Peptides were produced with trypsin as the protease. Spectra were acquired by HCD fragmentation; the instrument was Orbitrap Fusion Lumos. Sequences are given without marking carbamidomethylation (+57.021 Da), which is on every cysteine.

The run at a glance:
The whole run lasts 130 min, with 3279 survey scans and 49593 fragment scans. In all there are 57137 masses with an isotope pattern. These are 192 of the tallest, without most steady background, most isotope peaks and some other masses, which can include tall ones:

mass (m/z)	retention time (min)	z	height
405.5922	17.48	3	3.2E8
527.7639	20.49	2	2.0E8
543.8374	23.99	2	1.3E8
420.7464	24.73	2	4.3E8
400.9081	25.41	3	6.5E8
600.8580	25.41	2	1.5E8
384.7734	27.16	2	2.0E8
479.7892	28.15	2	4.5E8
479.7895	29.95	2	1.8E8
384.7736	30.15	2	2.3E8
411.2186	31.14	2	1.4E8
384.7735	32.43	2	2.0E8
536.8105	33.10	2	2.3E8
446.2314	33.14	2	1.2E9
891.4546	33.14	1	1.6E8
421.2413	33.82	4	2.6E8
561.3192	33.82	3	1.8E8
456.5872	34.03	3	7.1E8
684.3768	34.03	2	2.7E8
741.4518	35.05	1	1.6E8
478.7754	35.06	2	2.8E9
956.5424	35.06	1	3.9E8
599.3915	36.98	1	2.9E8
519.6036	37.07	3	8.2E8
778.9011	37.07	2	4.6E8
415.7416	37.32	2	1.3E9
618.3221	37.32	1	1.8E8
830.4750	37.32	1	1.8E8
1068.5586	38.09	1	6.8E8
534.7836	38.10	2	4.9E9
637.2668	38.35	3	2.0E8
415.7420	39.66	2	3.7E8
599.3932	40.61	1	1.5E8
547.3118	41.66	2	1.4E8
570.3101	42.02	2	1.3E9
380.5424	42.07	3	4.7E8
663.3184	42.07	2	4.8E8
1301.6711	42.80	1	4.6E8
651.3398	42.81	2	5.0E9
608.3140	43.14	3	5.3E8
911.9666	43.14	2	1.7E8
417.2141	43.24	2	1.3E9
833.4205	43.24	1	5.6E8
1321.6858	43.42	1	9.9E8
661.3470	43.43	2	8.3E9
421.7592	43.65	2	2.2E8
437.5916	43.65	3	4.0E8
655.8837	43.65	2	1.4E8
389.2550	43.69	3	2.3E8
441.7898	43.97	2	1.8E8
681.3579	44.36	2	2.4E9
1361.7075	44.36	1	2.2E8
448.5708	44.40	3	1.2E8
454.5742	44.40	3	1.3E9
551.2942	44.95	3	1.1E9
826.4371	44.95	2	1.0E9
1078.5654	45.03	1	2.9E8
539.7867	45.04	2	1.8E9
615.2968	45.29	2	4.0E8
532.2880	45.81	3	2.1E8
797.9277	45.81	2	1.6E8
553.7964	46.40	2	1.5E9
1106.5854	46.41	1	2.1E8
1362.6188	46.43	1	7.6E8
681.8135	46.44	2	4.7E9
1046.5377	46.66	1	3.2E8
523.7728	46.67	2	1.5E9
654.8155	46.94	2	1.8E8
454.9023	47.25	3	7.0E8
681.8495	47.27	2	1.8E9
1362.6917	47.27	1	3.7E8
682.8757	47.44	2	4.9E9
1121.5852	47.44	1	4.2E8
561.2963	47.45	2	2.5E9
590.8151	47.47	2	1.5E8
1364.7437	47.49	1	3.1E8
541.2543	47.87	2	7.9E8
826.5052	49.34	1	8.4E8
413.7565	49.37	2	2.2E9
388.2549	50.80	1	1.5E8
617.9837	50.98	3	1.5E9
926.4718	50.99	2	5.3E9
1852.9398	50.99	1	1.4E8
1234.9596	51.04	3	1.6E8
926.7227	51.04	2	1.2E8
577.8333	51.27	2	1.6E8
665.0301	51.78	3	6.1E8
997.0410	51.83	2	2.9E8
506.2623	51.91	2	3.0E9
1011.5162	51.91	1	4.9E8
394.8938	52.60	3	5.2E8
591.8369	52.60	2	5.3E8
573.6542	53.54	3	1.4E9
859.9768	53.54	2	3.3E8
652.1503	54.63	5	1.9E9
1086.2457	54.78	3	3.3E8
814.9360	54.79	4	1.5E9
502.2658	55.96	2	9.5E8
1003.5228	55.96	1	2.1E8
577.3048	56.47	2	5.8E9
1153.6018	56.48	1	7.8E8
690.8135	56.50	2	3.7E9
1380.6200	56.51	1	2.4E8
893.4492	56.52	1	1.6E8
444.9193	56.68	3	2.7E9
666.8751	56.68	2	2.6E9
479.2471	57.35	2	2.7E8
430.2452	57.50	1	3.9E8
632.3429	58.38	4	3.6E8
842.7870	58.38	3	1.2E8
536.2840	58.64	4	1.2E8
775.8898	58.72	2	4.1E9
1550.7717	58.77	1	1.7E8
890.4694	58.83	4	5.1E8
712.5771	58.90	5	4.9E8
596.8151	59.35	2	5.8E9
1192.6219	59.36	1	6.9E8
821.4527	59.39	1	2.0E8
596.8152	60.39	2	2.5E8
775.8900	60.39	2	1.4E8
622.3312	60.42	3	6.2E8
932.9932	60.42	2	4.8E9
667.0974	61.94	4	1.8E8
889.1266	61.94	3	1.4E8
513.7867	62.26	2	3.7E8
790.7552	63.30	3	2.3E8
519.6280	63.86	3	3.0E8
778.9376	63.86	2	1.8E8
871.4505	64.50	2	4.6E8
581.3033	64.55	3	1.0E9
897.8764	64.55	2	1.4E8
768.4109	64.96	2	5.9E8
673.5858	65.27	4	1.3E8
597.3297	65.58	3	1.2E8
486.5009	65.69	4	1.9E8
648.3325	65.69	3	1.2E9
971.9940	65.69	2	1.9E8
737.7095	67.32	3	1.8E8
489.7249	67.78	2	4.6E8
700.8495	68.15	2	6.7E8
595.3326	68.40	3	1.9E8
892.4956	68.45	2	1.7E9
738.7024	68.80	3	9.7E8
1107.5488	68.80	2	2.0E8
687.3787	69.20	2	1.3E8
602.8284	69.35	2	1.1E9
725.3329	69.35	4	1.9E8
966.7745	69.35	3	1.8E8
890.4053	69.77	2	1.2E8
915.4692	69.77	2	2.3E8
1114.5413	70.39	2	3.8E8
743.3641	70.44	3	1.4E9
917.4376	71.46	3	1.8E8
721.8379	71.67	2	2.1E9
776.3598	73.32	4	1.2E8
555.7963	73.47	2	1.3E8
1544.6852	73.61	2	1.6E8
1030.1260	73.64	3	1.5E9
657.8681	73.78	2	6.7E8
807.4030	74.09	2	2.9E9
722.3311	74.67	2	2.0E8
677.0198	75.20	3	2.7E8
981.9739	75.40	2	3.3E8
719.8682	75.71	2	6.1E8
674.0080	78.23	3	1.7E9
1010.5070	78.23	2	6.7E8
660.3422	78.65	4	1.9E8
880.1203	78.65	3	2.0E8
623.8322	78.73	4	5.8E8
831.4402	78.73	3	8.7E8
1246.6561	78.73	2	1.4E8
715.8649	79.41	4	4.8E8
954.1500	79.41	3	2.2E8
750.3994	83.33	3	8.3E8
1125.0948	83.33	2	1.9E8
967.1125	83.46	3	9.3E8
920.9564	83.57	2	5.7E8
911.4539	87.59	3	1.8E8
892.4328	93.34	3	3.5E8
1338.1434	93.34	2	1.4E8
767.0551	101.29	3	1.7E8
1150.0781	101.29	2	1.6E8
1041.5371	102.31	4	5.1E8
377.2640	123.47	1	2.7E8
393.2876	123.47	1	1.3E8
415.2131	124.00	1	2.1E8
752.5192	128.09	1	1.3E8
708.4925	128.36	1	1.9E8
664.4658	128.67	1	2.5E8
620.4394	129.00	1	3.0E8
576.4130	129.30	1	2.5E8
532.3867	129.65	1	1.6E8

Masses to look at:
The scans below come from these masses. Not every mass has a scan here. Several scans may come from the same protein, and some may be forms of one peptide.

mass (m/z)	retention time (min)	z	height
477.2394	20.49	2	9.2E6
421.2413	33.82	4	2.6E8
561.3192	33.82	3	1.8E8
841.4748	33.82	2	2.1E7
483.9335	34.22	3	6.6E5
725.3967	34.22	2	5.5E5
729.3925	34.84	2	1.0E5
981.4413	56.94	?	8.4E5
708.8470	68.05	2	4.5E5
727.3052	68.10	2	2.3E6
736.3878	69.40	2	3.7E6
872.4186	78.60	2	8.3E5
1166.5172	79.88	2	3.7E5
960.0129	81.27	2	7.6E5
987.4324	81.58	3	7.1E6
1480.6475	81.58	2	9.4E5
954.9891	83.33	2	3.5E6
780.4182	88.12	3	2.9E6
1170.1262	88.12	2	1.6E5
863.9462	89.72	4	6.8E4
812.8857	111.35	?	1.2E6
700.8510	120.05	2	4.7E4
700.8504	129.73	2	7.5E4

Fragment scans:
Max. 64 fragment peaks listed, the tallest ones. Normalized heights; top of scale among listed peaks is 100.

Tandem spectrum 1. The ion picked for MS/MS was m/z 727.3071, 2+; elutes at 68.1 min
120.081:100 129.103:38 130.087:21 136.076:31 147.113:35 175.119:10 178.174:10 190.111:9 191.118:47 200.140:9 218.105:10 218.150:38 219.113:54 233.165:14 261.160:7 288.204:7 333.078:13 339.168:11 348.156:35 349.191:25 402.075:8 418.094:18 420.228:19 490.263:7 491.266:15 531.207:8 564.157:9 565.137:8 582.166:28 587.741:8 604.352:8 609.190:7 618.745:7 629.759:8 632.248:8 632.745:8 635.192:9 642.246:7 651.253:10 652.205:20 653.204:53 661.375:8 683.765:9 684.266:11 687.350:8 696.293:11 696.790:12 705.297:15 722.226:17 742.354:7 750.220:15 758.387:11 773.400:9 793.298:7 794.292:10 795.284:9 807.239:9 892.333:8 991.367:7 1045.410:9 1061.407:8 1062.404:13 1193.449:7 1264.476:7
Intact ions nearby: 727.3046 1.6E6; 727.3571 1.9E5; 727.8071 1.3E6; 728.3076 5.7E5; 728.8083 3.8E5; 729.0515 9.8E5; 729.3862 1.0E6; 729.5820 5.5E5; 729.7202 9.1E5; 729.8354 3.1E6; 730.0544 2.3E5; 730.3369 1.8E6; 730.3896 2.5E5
Match: none found

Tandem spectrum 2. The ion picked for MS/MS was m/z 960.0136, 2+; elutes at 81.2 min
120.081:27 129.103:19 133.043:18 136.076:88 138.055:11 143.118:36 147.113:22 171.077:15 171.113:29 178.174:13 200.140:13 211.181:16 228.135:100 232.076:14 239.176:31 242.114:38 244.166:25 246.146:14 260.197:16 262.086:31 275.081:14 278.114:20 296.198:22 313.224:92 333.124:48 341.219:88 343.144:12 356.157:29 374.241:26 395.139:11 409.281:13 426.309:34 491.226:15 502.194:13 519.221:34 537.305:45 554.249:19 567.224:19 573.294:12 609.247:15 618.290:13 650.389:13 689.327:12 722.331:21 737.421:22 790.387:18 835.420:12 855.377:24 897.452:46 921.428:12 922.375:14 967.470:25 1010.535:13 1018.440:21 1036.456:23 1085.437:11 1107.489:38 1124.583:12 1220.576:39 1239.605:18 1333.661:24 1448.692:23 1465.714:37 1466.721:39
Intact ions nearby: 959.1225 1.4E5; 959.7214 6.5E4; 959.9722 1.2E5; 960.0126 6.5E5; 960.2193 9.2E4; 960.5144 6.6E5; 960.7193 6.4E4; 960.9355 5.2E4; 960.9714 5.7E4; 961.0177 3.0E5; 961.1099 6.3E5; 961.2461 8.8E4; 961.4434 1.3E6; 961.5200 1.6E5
Match: GIGLIPTVNSPGHMDAILN, probability 60%
Annotated peaks:
143.118  a2+
171.113  b2+
200.140  a3+
228.135  b3+
242.114  int. SPG
246.146  y2+
313.224  a4+
341.219  b4+
356.157  int. NSPG
609.247  int. PGHMDA
967.470  y9+
1448.692  y14-NH3+
1465.714  y14+
1466.721  y14+ isotope

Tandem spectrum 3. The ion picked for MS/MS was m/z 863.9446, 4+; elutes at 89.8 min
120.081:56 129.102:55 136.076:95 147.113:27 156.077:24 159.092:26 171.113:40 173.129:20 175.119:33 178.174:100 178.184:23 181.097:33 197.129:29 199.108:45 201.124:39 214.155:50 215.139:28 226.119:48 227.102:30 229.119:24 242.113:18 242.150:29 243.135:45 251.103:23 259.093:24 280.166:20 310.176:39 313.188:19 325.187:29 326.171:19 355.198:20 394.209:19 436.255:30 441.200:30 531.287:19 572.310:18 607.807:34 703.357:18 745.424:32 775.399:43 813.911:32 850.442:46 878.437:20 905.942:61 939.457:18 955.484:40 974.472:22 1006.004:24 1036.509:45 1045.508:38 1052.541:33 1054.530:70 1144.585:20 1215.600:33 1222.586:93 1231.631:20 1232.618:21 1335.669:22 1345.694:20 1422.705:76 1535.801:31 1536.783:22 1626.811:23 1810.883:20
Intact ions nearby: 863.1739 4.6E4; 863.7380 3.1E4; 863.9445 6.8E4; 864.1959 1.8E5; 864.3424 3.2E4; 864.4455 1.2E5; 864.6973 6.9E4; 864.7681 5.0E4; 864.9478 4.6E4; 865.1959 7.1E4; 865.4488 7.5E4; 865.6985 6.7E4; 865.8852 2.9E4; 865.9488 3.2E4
Match: QLASTKYPEVDLPTVGSMLSIWADRPSAEYK, probability 99%
Annotated peaks:
129.102  y1-H2O+
136.076  imm. Y
147.113  y1+
159.092  imm. W
171.113  int. PT-CO
173.129  int. TV-CO
181.097  int. PT-H2O
199.108  int. PT
201.124  int. TV
214.155  a2+
227.102  int. PE
229.119  int. EV
242.150  b2+
310.176  y2+
313.188  b3+
326.171  int. PEV
355.198  int. PTVG
441.200  int. PEVD
607.807  b11-H2O++
703.357  y19+++
775.399  b7-NH3+
850.442  y7+
905.942  y16++
955.484  y17++
1006.004  y18++
1036.509  y9+
1054.530  y19++
1215.600  b11-NH3+
1222.586  y10+
1232.618  b11+
1335.669  y11+
1345.694  b12+
1422.705  y12+
1535.801  y13+
1810.883  y16+

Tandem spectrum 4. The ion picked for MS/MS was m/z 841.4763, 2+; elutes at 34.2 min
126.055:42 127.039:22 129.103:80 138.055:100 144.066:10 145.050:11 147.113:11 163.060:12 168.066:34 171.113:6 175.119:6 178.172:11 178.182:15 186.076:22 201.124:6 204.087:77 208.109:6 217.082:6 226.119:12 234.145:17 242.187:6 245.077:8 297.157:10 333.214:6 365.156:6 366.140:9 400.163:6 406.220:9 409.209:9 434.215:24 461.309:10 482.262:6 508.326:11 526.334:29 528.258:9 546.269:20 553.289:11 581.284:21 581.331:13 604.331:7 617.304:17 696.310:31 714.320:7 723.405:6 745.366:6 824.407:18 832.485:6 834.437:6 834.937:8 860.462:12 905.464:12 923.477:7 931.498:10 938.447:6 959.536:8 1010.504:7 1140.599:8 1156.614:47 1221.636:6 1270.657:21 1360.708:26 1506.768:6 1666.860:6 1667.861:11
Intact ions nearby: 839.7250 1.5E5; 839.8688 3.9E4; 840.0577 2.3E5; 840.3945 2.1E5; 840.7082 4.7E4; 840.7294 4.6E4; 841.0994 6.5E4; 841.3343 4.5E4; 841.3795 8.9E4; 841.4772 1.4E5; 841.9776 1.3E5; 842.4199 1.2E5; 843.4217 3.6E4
Match: LGIKNPQAHFDKVSK, probability 99%
Annotated peaks:
129.103  y1-H2O+
147.113  y1+
171.113  b2+
234.145  y2+
333.214  y3+
461.309  y4+
508.326  b5-H2O+
526.334  b5+
723.405  y6+
860.462  y7+
931.498  y8+
959.536  b9+
1156.614  y10+
1221.636  b11+
1270.657  y11+

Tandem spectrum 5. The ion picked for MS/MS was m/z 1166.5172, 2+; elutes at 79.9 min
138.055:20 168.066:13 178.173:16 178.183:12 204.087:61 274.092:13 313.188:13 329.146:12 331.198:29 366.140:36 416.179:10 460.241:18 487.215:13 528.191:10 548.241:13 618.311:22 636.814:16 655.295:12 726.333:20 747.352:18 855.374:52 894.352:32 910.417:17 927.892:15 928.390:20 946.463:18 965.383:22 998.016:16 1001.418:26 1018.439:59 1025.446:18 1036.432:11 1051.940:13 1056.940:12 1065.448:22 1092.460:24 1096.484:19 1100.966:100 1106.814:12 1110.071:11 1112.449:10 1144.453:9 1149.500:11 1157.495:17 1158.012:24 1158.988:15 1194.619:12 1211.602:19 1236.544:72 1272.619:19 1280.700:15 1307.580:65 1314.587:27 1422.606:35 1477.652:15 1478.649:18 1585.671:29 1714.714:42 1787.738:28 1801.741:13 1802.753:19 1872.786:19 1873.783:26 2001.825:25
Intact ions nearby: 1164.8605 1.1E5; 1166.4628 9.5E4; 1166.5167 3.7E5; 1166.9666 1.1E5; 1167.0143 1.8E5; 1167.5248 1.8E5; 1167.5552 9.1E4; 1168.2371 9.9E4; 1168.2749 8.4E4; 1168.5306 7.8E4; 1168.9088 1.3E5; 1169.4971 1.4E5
Match: HFANANAEYFAADYESAEQAL, probability 99%
Annotated peaks:
313.188  y3-H2O+
329.146  int. AEQ
331.198  y3+
416.179  int. SAEQ
460.241  y4+
618.311  y6+
655.295  b6+
726.333  b7+
747.352  y7+
855.374  b8+
910.417  y8+
927.892  b17-H2O++
928.390  b17-NH3++
1001.418  b18++
1018.439  b9+
1025.446  y9+
1056.940  b19-NH3++
1065.448  b19++
1092.460  b20-NH3++
1096.484  y10+
1100.966  b20++
1149.500  y11-H2O+
1236.544  b11+
1307.580  b12+
1314.587  y12+
1422.606  b13+
1477.652  y13+
1478.649  y13+ isotope
1585.671  b14+
1714.714  b15+
1801.741  b16+
1802.753  b16+ isotope
1872.786  b17+
1873.783  b17+ isotope
2001.825  b18+

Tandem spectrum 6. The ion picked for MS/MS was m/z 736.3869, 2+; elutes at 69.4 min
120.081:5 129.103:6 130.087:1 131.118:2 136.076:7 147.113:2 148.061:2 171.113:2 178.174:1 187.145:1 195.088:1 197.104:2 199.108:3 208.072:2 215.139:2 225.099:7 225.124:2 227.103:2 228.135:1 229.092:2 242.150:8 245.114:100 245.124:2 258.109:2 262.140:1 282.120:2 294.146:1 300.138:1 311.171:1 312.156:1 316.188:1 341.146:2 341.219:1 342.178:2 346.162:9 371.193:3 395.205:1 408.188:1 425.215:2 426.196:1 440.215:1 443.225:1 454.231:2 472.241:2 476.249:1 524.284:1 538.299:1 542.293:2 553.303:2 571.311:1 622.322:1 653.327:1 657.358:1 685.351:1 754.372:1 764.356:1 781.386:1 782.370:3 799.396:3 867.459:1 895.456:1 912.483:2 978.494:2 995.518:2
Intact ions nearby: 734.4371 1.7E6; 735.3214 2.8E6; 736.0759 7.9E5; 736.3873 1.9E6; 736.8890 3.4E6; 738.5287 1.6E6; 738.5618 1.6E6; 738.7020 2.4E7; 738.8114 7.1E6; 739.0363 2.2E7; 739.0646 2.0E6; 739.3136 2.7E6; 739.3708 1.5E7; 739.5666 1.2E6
Match: LQETVNNLTLTPE, probability 99%
Annotated peaks:
148.061  y1+
171.113  int. TP-CO
187.145  int. LT-CO
199.108  int. TP
215.139  int. LT
225.124  b2-NH3+
227.103  y2-H2O+
228.135  int. NL
229.092  int. NN
242.150  b2+
245.114  y2+
258.109  int. QE
316.188  int. TLT
342.178  int. NNL
346.162  y3+
371.193  b3+
443.225  int. NNLT
454.231  b4-H2O+
472.241  b4+
553.303  b5-H2O+
571.311  b5+
657.358  a6+
685.351  b6+
781.386  b7-H2O+
782.370  b7-NH3+
799.396  b7+
895.456  b8-NH3+
912.483  b8+
995.518  b9-H2O+

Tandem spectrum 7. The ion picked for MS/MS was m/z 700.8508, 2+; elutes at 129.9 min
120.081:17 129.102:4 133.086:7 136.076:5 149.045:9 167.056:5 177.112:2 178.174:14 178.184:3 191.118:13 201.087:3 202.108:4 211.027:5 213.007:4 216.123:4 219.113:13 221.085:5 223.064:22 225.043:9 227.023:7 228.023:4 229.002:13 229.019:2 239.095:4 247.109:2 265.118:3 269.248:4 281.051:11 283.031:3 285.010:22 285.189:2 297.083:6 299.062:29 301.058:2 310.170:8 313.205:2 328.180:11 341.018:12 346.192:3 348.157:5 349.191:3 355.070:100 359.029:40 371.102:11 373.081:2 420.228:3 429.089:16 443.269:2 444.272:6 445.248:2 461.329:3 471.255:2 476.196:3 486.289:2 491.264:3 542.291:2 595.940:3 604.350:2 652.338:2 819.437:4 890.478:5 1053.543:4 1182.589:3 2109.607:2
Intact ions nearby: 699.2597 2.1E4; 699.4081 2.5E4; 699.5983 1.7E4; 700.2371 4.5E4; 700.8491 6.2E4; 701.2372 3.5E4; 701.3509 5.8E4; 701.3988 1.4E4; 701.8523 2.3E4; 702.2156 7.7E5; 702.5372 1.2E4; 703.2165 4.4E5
Match: FAEYANTLAAMAK, probability 99%
Annotated peaks:
120.081  imm. F
129.102  y1-H2O+
136.076  imm. Y
191.118  a2+
219.113  b2+
348.157  b3+
349.191  y3+
420.228  y4+
491.264  y5+
604.350  y6+
819.437  y8+
890.478  y9+
1053.543  y10+
1182.589  y11+

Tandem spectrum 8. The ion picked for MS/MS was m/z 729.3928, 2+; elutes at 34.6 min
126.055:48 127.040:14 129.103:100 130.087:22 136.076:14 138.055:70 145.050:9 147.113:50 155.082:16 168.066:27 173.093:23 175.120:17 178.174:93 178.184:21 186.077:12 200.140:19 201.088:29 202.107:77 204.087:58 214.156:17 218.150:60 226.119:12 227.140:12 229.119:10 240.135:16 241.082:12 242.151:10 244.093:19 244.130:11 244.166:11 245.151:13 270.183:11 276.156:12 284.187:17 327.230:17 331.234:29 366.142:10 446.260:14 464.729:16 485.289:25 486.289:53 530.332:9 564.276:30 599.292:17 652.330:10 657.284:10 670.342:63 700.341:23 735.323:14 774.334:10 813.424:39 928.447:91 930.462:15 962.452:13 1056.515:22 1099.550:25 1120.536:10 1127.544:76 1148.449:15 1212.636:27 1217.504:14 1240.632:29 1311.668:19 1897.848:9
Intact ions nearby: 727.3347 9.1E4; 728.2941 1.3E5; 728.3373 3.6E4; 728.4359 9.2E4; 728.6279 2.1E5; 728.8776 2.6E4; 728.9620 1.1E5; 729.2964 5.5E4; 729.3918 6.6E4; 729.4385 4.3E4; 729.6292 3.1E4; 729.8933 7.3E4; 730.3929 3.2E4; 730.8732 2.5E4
Match: RAQQDTIDQAIAK, probability 99%
Annotated peaks:
129.103  y1-H2O+
130.087  y1-NH3+
147.113  y1+
200.140  y2-H2O+
218.150  y2+
331.234  y3+
464.729  b8++
530.332  y5+
564.276  b10++
599.292  b5+
700.341  b6+
813.424  b7+
928.447  b8+
1056.515  b9+
1099.550  a10+
1127.544  b10+
1212.636  y11-H2O+
1240.632  b11+
1311.668  b12+

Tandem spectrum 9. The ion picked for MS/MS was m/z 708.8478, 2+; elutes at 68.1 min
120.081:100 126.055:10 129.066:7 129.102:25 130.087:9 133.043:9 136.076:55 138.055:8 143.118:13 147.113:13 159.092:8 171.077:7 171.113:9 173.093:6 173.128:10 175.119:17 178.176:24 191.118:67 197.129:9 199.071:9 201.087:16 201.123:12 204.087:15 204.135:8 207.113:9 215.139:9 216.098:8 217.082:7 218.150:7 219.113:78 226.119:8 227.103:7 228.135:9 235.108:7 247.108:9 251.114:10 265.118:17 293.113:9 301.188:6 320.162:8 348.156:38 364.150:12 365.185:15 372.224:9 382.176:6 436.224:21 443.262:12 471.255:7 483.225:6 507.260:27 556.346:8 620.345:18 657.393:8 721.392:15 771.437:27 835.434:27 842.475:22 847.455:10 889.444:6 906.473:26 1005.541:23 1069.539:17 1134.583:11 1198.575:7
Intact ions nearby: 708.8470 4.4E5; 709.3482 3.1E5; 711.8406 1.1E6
Against scan 7, this peptide measures about 15.99 Da heavier. Shared peaks include scan 7's b2+ and b3+. Moved by the same mass: that scan's y3+ to 365.185, y4+ to 436.224, y5+ to 507.260, y6+ to 620.345, y8+ to 835.434.
Match: FAEYANTLAAM[Oxidation]AK, probability 99%
Annotated peaks:
120.081  imm. F
129.102  y1-H2O+
130.087  y1-NH3+
136.076  imm. Y
147.113  y1+
173.093  int. AE-CO
191.118  a2+
197.129  int. TL-H2O
201.087  int. AE
201.123  y2-NH3+
207.113  int. YA-CO
215.139  int. TL
216.098  int. NT
218.150  y2+
219.113  b2+
235.108  int. YA
265.118  int. EY-CO
293.113  int. EY
301.188  y3-CH4SO+
320.162  a3+
348.156  b3+
364.150  int. AEY
365.185  y3+
372.224  y4-CH4SO+
436.224  y4+
443.262  y5-CH4SO+
507.260  y5+
556.346  y6-CH4SO+
620.345  y6+
657.393  y7-CH4SO+
721.392  y7+
771.437  y8-CH4SO+
835.434  y8+
842.475  y9-CH4SO+
889.444  y9-NH3+
906.473  y9+
1005.541  y10-CH4SO+
1069.539  y10+
1134.583  y11-CH4SO+
1198.575  y11+

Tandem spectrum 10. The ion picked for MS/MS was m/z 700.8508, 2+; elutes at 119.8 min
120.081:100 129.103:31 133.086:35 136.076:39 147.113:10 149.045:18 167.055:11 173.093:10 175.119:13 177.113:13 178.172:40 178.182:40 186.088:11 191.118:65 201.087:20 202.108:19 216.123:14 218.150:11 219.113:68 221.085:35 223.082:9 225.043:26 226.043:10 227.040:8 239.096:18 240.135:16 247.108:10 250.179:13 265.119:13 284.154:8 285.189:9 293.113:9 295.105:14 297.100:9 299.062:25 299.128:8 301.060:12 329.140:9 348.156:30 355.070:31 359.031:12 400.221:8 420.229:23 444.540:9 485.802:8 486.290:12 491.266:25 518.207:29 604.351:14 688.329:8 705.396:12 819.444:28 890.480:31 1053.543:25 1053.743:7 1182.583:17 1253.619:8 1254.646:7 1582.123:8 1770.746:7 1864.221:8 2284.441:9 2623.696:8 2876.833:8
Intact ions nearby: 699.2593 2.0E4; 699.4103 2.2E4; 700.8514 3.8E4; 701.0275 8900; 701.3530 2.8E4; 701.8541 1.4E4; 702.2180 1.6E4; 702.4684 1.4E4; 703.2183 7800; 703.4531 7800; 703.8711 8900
The same precursor as scan 7, but 10 min earlier. The peaks in common include scan 7's b3+, y4+, y5+, y6+, y8+, y9+, y10+ and y11+.
Match: FAEYANTLAAMAK, probability 99%
Annotated peaks:
120.081  imm. F
129.103  y1-H2O+
136.076  imm. Y
147.113  y1+
173.093  int. AE-CO
186.088  int. AN
191.118  a2+
201.087  int. AE
218.150  y2+
219.113  b2+
265.119  int. EY-CO
293.113  int. EY
348.156  b3+
400.221  int. ANTL
420.229  y4+
491.266  y5+
604.351  y6+
705.396  y7+
819.444  y8+
890.480  y9+
1053.543  y10+
1182.583  y11+
1253.619  y12+

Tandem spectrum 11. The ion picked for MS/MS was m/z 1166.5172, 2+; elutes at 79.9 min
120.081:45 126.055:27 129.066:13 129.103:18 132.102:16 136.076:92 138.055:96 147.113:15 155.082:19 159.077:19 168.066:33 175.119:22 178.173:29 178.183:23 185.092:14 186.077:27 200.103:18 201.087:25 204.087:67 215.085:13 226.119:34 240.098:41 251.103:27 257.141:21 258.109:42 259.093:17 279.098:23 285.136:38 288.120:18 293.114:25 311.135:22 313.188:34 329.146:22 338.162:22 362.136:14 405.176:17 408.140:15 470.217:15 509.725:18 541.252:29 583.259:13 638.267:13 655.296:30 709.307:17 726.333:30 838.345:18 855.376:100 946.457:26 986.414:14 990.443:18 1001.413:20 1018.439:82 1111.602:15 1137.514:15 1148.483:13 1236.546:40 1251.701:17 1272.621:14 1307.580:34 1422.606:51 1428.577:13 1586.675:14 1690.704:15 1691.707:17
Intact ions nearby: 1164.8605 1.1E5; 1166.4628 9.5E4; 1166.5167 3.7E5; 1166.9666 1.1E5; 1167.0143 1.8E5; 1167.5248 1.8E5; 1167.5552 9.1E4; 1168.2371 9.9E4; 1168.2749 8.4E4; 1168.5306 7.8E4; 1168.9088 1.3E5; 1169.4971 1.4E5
The same precursor as scan 5 and at about the same time. Recurring here: that scan's b6+, b7+, b8+, b9+, b11+, b12+, b13+ and b18++.
Match: HFANANAEYFAADYESAEQAL, probability 99%
Annotated peaks:
120.081  imm. F
132.102  y1+
136.076  imm. Y
159.077  int. SA
200.103  int. QA
201.087  int. AE
240.098  int. EQ-H2O
251.103  int. DY-CO
257.141  a2+
258.109  int. EQ
279.098  int. DY
285.136  b2+
288.120  int. ESA
293.114  int. EY
311.135  int. AEQ-H2O
313.188  y3-H2O+
329.146  int. AEQ
338.162  b3-H2O+
405.176  int. FAAD
408.140  int. DYE
470.217  b4+
541.252  b5+
583.259  b10++
638.267  b6-NH3+
655.296  b6+
709.307  b7-NH3+
726.333  b7+
838.345  b8-NH3+
855.376  b8+
990.443  a9+
1001.413  b18++
1018.439  b9+
1148.483  b10-NH3+
1236.546  b11+
1307.580  b12+
1422.606  b13+

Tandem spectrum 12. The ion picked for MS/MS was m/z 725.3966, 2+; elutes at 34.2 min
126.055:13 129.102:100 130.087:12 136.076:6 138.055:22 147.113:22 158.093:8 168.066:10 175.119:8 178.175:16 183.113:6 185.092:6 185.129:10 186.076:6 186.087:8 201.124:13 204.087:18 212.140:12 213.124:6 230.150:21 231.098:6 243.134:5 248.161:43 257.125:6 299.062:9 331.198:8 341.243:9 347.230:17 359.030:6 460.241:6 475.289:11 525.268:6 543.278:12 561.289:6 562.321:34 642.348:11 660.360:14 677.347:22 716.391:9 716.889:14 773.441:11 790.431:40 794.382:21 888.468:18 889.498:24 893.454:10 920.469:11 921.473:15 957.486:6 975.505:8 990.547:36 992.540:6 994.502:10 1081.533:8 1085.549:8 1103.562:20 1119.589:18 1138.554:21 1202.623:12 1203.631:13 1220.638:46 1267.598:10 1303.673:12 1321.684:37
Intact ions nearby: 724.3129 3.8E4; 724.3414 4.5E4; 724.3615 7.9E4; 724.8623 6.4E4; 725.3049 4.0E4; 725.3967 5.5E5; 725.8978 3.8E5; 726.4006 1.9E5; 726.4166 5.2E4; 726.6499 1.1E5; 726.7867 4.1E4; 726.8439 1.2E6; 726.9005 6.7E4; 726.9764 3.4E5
Match: KTTETVLDSQVTK, probability 99%
Annotated peaks:
129.102  y1-H2O+
130.087  y1-NH3+
147.113  y1+
183.113  int. TV-H2O
201.124  int. TV
212.140  b2-H2O+
213.124  b2-NH3+
230.150  b2+
231.098  int. TE
248.161  y2+
331.198  b3+
347.230  y3+
460.241  b4+
475.289  y4+
543.278  b5-H2O+
561.289  b5+
562.321  y5+
642.348  b6-H2O+
660.360  b6+
677.347  y6+
716.391  parent-H2O++
716.889  parent-H2O++ isotope
773.441  b7+
790.431  y7+
888.468  b8+
889.498  y8+
957.486  b9-H2O+
975.505  b9+
990.547  y9+
1085.549  b10-H2O+
1103.562  b10+
1119.589  y10+
1202.623  b11+
1203.631  b11+ isotope
1220.638  y11+
1303.673  b12+
1321.684  y12+

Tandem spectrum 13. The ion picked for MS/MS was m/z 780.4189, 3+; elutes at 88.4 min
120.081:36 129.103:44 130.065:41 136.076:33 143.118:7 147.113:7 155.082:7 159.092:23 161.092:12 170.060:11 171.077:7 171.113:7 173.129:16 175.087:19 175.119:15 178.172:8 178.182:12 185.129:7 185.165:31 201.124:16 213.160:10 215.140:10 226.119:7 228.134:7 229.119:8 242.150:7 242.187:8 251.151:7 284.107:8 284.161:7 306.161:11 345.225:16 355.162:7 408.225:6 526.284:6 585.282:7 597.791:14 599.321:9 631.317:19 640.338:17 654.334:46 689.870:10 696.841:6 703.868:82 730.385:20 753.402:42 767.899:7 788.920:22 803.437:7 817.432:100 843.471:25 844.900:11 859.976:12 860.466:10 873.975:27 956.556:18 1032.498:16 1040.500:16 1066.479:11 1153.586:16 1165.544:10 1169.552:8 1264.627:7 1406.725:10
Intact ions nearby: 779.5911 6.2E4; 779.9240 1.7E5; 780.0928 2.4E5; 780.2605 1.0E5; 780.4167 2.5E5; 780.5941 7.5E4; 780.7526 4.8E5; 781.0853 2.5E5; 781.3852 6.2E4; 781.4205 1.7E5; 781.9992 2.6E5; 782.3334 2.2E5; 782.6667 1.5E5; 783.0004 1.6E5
Match: KLPETGTHDSAGLVVAGLMSTLAA, probability 90%
Annotated peaks:
161.092  y2+
228.134  int. VAG
242.150  int. AGL
242.187  b2+
597.791  b12++
654.334  b13++
703.868  b14++
753.402  b15++
788.920  b16++
817.432  b17++
873.975  b18++
1406.725  b14+

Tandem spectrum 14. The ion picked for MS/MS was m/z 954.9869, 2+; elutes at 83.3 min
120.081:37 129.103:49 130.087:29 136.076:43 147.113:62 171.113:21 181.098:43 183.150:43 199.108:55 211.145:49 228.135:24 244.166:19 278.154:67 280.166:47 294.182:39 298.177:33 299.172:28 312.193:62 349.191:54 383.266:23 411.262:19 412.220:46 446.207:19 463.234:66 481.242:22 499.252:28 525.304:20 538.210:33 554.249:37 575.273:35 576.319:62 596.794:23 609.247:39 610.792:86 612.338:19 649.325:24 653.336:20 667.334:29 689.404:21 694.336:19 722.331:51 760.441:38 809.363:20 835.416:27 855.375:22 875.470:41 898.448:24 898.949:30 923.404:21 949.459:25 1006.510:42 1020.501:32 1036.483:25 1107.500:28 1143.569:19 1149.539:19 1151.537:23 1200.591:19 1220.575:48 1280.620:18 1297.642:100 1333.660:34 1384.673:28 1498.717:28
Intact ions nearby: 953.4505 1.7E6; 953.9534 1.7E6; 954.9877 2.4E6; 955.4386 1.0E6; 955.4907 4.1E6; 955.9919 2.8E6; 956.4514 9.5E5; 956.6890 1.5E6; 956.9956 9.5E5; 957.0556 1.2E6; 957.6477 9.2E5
Match: IPTVNSPGHMDAILNAMK, probability 99%
Annotated peaks:
129.103  y1-H2O+
130.087  y1-NH3+
147.113  y1+
171.113  int. PT-CO
181.098  int. PT-H2O
183.150  a2+
199.108  int. PT
211.145  b2+
228.135  int. LN
278.154  y2+
280.166  int. PTV-H2O
294.182  b3-H2O+
298.177  int. PTV
299.172  int. LNA
312.193  b3+
349.191  y3+
383.266  a4+
411.262  b4+
412.220  int. PTVN
446.207  y4-NH3+
463.234  y4+
499.252  int. PTVNS
525.304  b5+
538.210  int. PGHMD
575.273  b11++
576.319  y5+
609.247  int. PGHMDA
610.792  b12++
612.338  b6+
649.325  y12++
667.334  b13++
689.404  y6+
760.441  y7+
875.470  y8+
898.448  y17++
898.949  y17++ isotope
1006.510  y9+
1143.569  y10+
1149.539  b11+
1200.591  y11+
1220.575  b12+
1280.620  y12-NH3+
1297.642  y12+
1333.660  b13+
1384.673  y13+
1498.717  y14+

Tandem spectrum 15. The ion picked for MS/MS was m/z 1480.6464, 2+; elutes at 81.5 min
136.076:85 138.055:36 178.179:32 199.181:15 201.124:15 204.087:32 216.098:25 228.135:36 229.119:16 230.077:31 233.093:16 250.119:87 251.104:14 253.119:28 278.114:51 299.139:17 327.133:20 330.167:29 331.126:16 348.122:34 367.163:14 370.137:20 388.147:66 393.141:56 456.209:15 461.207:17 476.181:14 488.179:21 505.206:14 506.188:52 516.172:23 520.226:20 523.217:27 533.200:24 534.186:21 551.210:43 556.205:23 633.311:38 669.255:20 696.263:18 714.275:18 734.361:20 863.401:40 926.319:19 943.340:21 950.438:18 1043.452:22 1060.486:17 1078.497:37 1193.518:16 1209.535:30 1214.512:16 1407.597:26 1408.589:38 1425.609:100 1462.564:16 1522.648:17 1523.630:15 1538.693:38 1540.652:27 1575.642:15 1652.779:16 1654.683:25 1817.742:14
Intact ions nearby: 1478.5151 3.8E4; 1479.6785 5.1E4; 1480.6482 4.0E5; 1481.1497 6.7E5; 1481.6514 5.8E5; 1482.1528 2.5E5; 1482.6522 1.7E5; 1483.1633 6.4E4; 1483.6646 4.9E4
Match: GTNDYYNDPNGNHLTESQMTDLINYA, probability 90%
Annotated peaks:
136.076  imm. Y
253.119  y2+
327.133  int. NDP
330.167  int. TDL
331.126  int. TND
348.122  int. MTD
367.163  y3+
370.137  b4-H2O+
388.147  b4+
393.141  int. NDY
461.207  int. MTDL
476.181  int. ESQM
520.226  int. PNGNH
523.217  a5+
533.200  b5-H2O+
534.186  b5-NH3+
551.210  b5+
556.205  int. NDYY
633.311  int. PNGNHL
696.263  b6-H2O+
714.275  b6+
926.319  b8-NH3+
943.340  b8+
1462.564  b13+
1575.642  b14+

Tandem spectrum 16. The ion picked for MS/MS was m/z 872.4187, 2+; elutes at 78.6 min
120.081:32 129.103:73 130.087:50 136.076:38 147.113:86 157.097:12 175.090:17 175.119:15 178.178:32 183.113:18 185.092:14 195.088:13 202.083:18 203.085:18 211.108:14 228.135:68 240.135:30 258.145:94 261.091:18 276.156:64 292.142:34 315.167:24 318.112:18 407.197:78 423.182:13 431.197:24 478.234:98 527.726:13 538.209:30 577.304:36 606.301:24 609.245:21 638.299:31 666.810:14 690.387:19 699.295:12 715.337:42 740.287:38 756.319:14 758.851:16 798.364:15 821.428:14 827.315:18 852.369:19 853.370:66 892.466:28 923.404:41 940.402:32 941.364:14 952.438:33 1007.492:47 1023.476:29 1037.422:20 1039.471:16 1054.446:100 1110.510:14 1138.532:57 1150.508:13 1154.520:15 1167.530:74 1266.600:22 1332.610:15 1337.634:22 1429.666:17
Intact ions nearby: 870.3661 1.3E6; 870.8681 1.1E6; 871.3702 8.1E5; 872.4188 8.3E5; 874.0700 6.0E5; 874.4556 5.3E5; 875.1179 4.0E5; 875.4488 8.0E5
Match: INSPGHMDAMLVAMEK, probability 99%
Annotated peaks:
129.103  y1-H2O+
130.087  y1-NH3+
147.113  y1+
157.097  int. SP-CO
175.090  int. AM-CO
185.092  int. SP
195.088  int. GH
202.083  int. NS
203.085  int. AM
211.108  b2-NH3+
228.135  b2+
258.145  y2-H2O+
261.091  int. ME
276.156  y2+
292.142  int. PGH
315.167  b3+
318.112  int. MDA
407.197  y3+
423.182  int. PGHM
431.197  int. DAML
478.234  y4+
527.726  b10++
538.209  int. PGHMD
577.304  y5+
606.301  b6+
609.245  int. PGHMDA
638.299  y11++
666.810  y12++
690.387  y6+
715.337  y13++
758.851  y14++
821.428  y7+
852.369  b8+
892.466  y8+
923.404  b9+
1007.492  y9+
1037.422  b10-NH3+
1054.446  b10+
1138.532  y10+
1150.508  b11-NH3+
1167.530  b11+
1266.600  b12+
1332.610  y12+
1337.634  b13+
1429.666  y13+

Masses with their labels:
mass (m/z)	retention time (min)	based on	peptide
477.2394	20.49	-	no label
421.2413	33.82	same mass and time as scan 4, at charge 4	LGIKNPQAHFDKVSK
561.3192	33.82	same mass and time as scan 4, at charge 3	LGIKNPQAHFDKVSK
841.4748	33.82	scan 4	LGIKNPQAHFDKVSK
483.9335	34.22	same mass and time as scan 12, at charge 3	KTTETVLDSQVTK
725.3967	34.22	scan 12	KTTETVLDSQVTK
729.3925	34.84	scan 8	RAQQDTIDQAIAK
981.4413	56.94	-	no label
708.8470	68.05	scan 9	FAEYANTLAAM[Oxidation]AK
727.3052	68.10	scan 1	no label
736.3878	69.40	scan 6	LQETVNNLTLTPE
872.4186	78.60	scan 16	INSPGHMDAMLVAMEK
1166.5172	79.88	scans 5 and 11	HFANANAEYFAADYESAEQAL
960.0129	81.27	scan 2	GIGLIPTVNSPGHMDAILN (uncertain)
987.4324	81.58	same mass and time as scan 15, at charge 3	GTNDYYNDPNGNHLTESQMTDLINYA
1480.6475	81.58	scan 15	GTNDYYNDPNGNHLTESQMTDLINYA
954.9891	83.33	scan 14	IPTVNSPGHMDAILNAMK
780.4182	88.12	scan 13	KLPETGTHDSAGLVVAGLMSTLAA
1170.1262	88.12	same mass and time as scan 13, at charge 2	KLPETGTHDSAGLVVAGLMSTLAA
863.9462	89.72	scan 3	QLASTKYPEVDLPTVGSMLSIWADRPSAEYK
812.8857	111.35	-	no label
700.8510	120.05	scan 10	FAEYANTLAAMAK
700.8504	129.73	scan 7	FAEYANTLAAMAK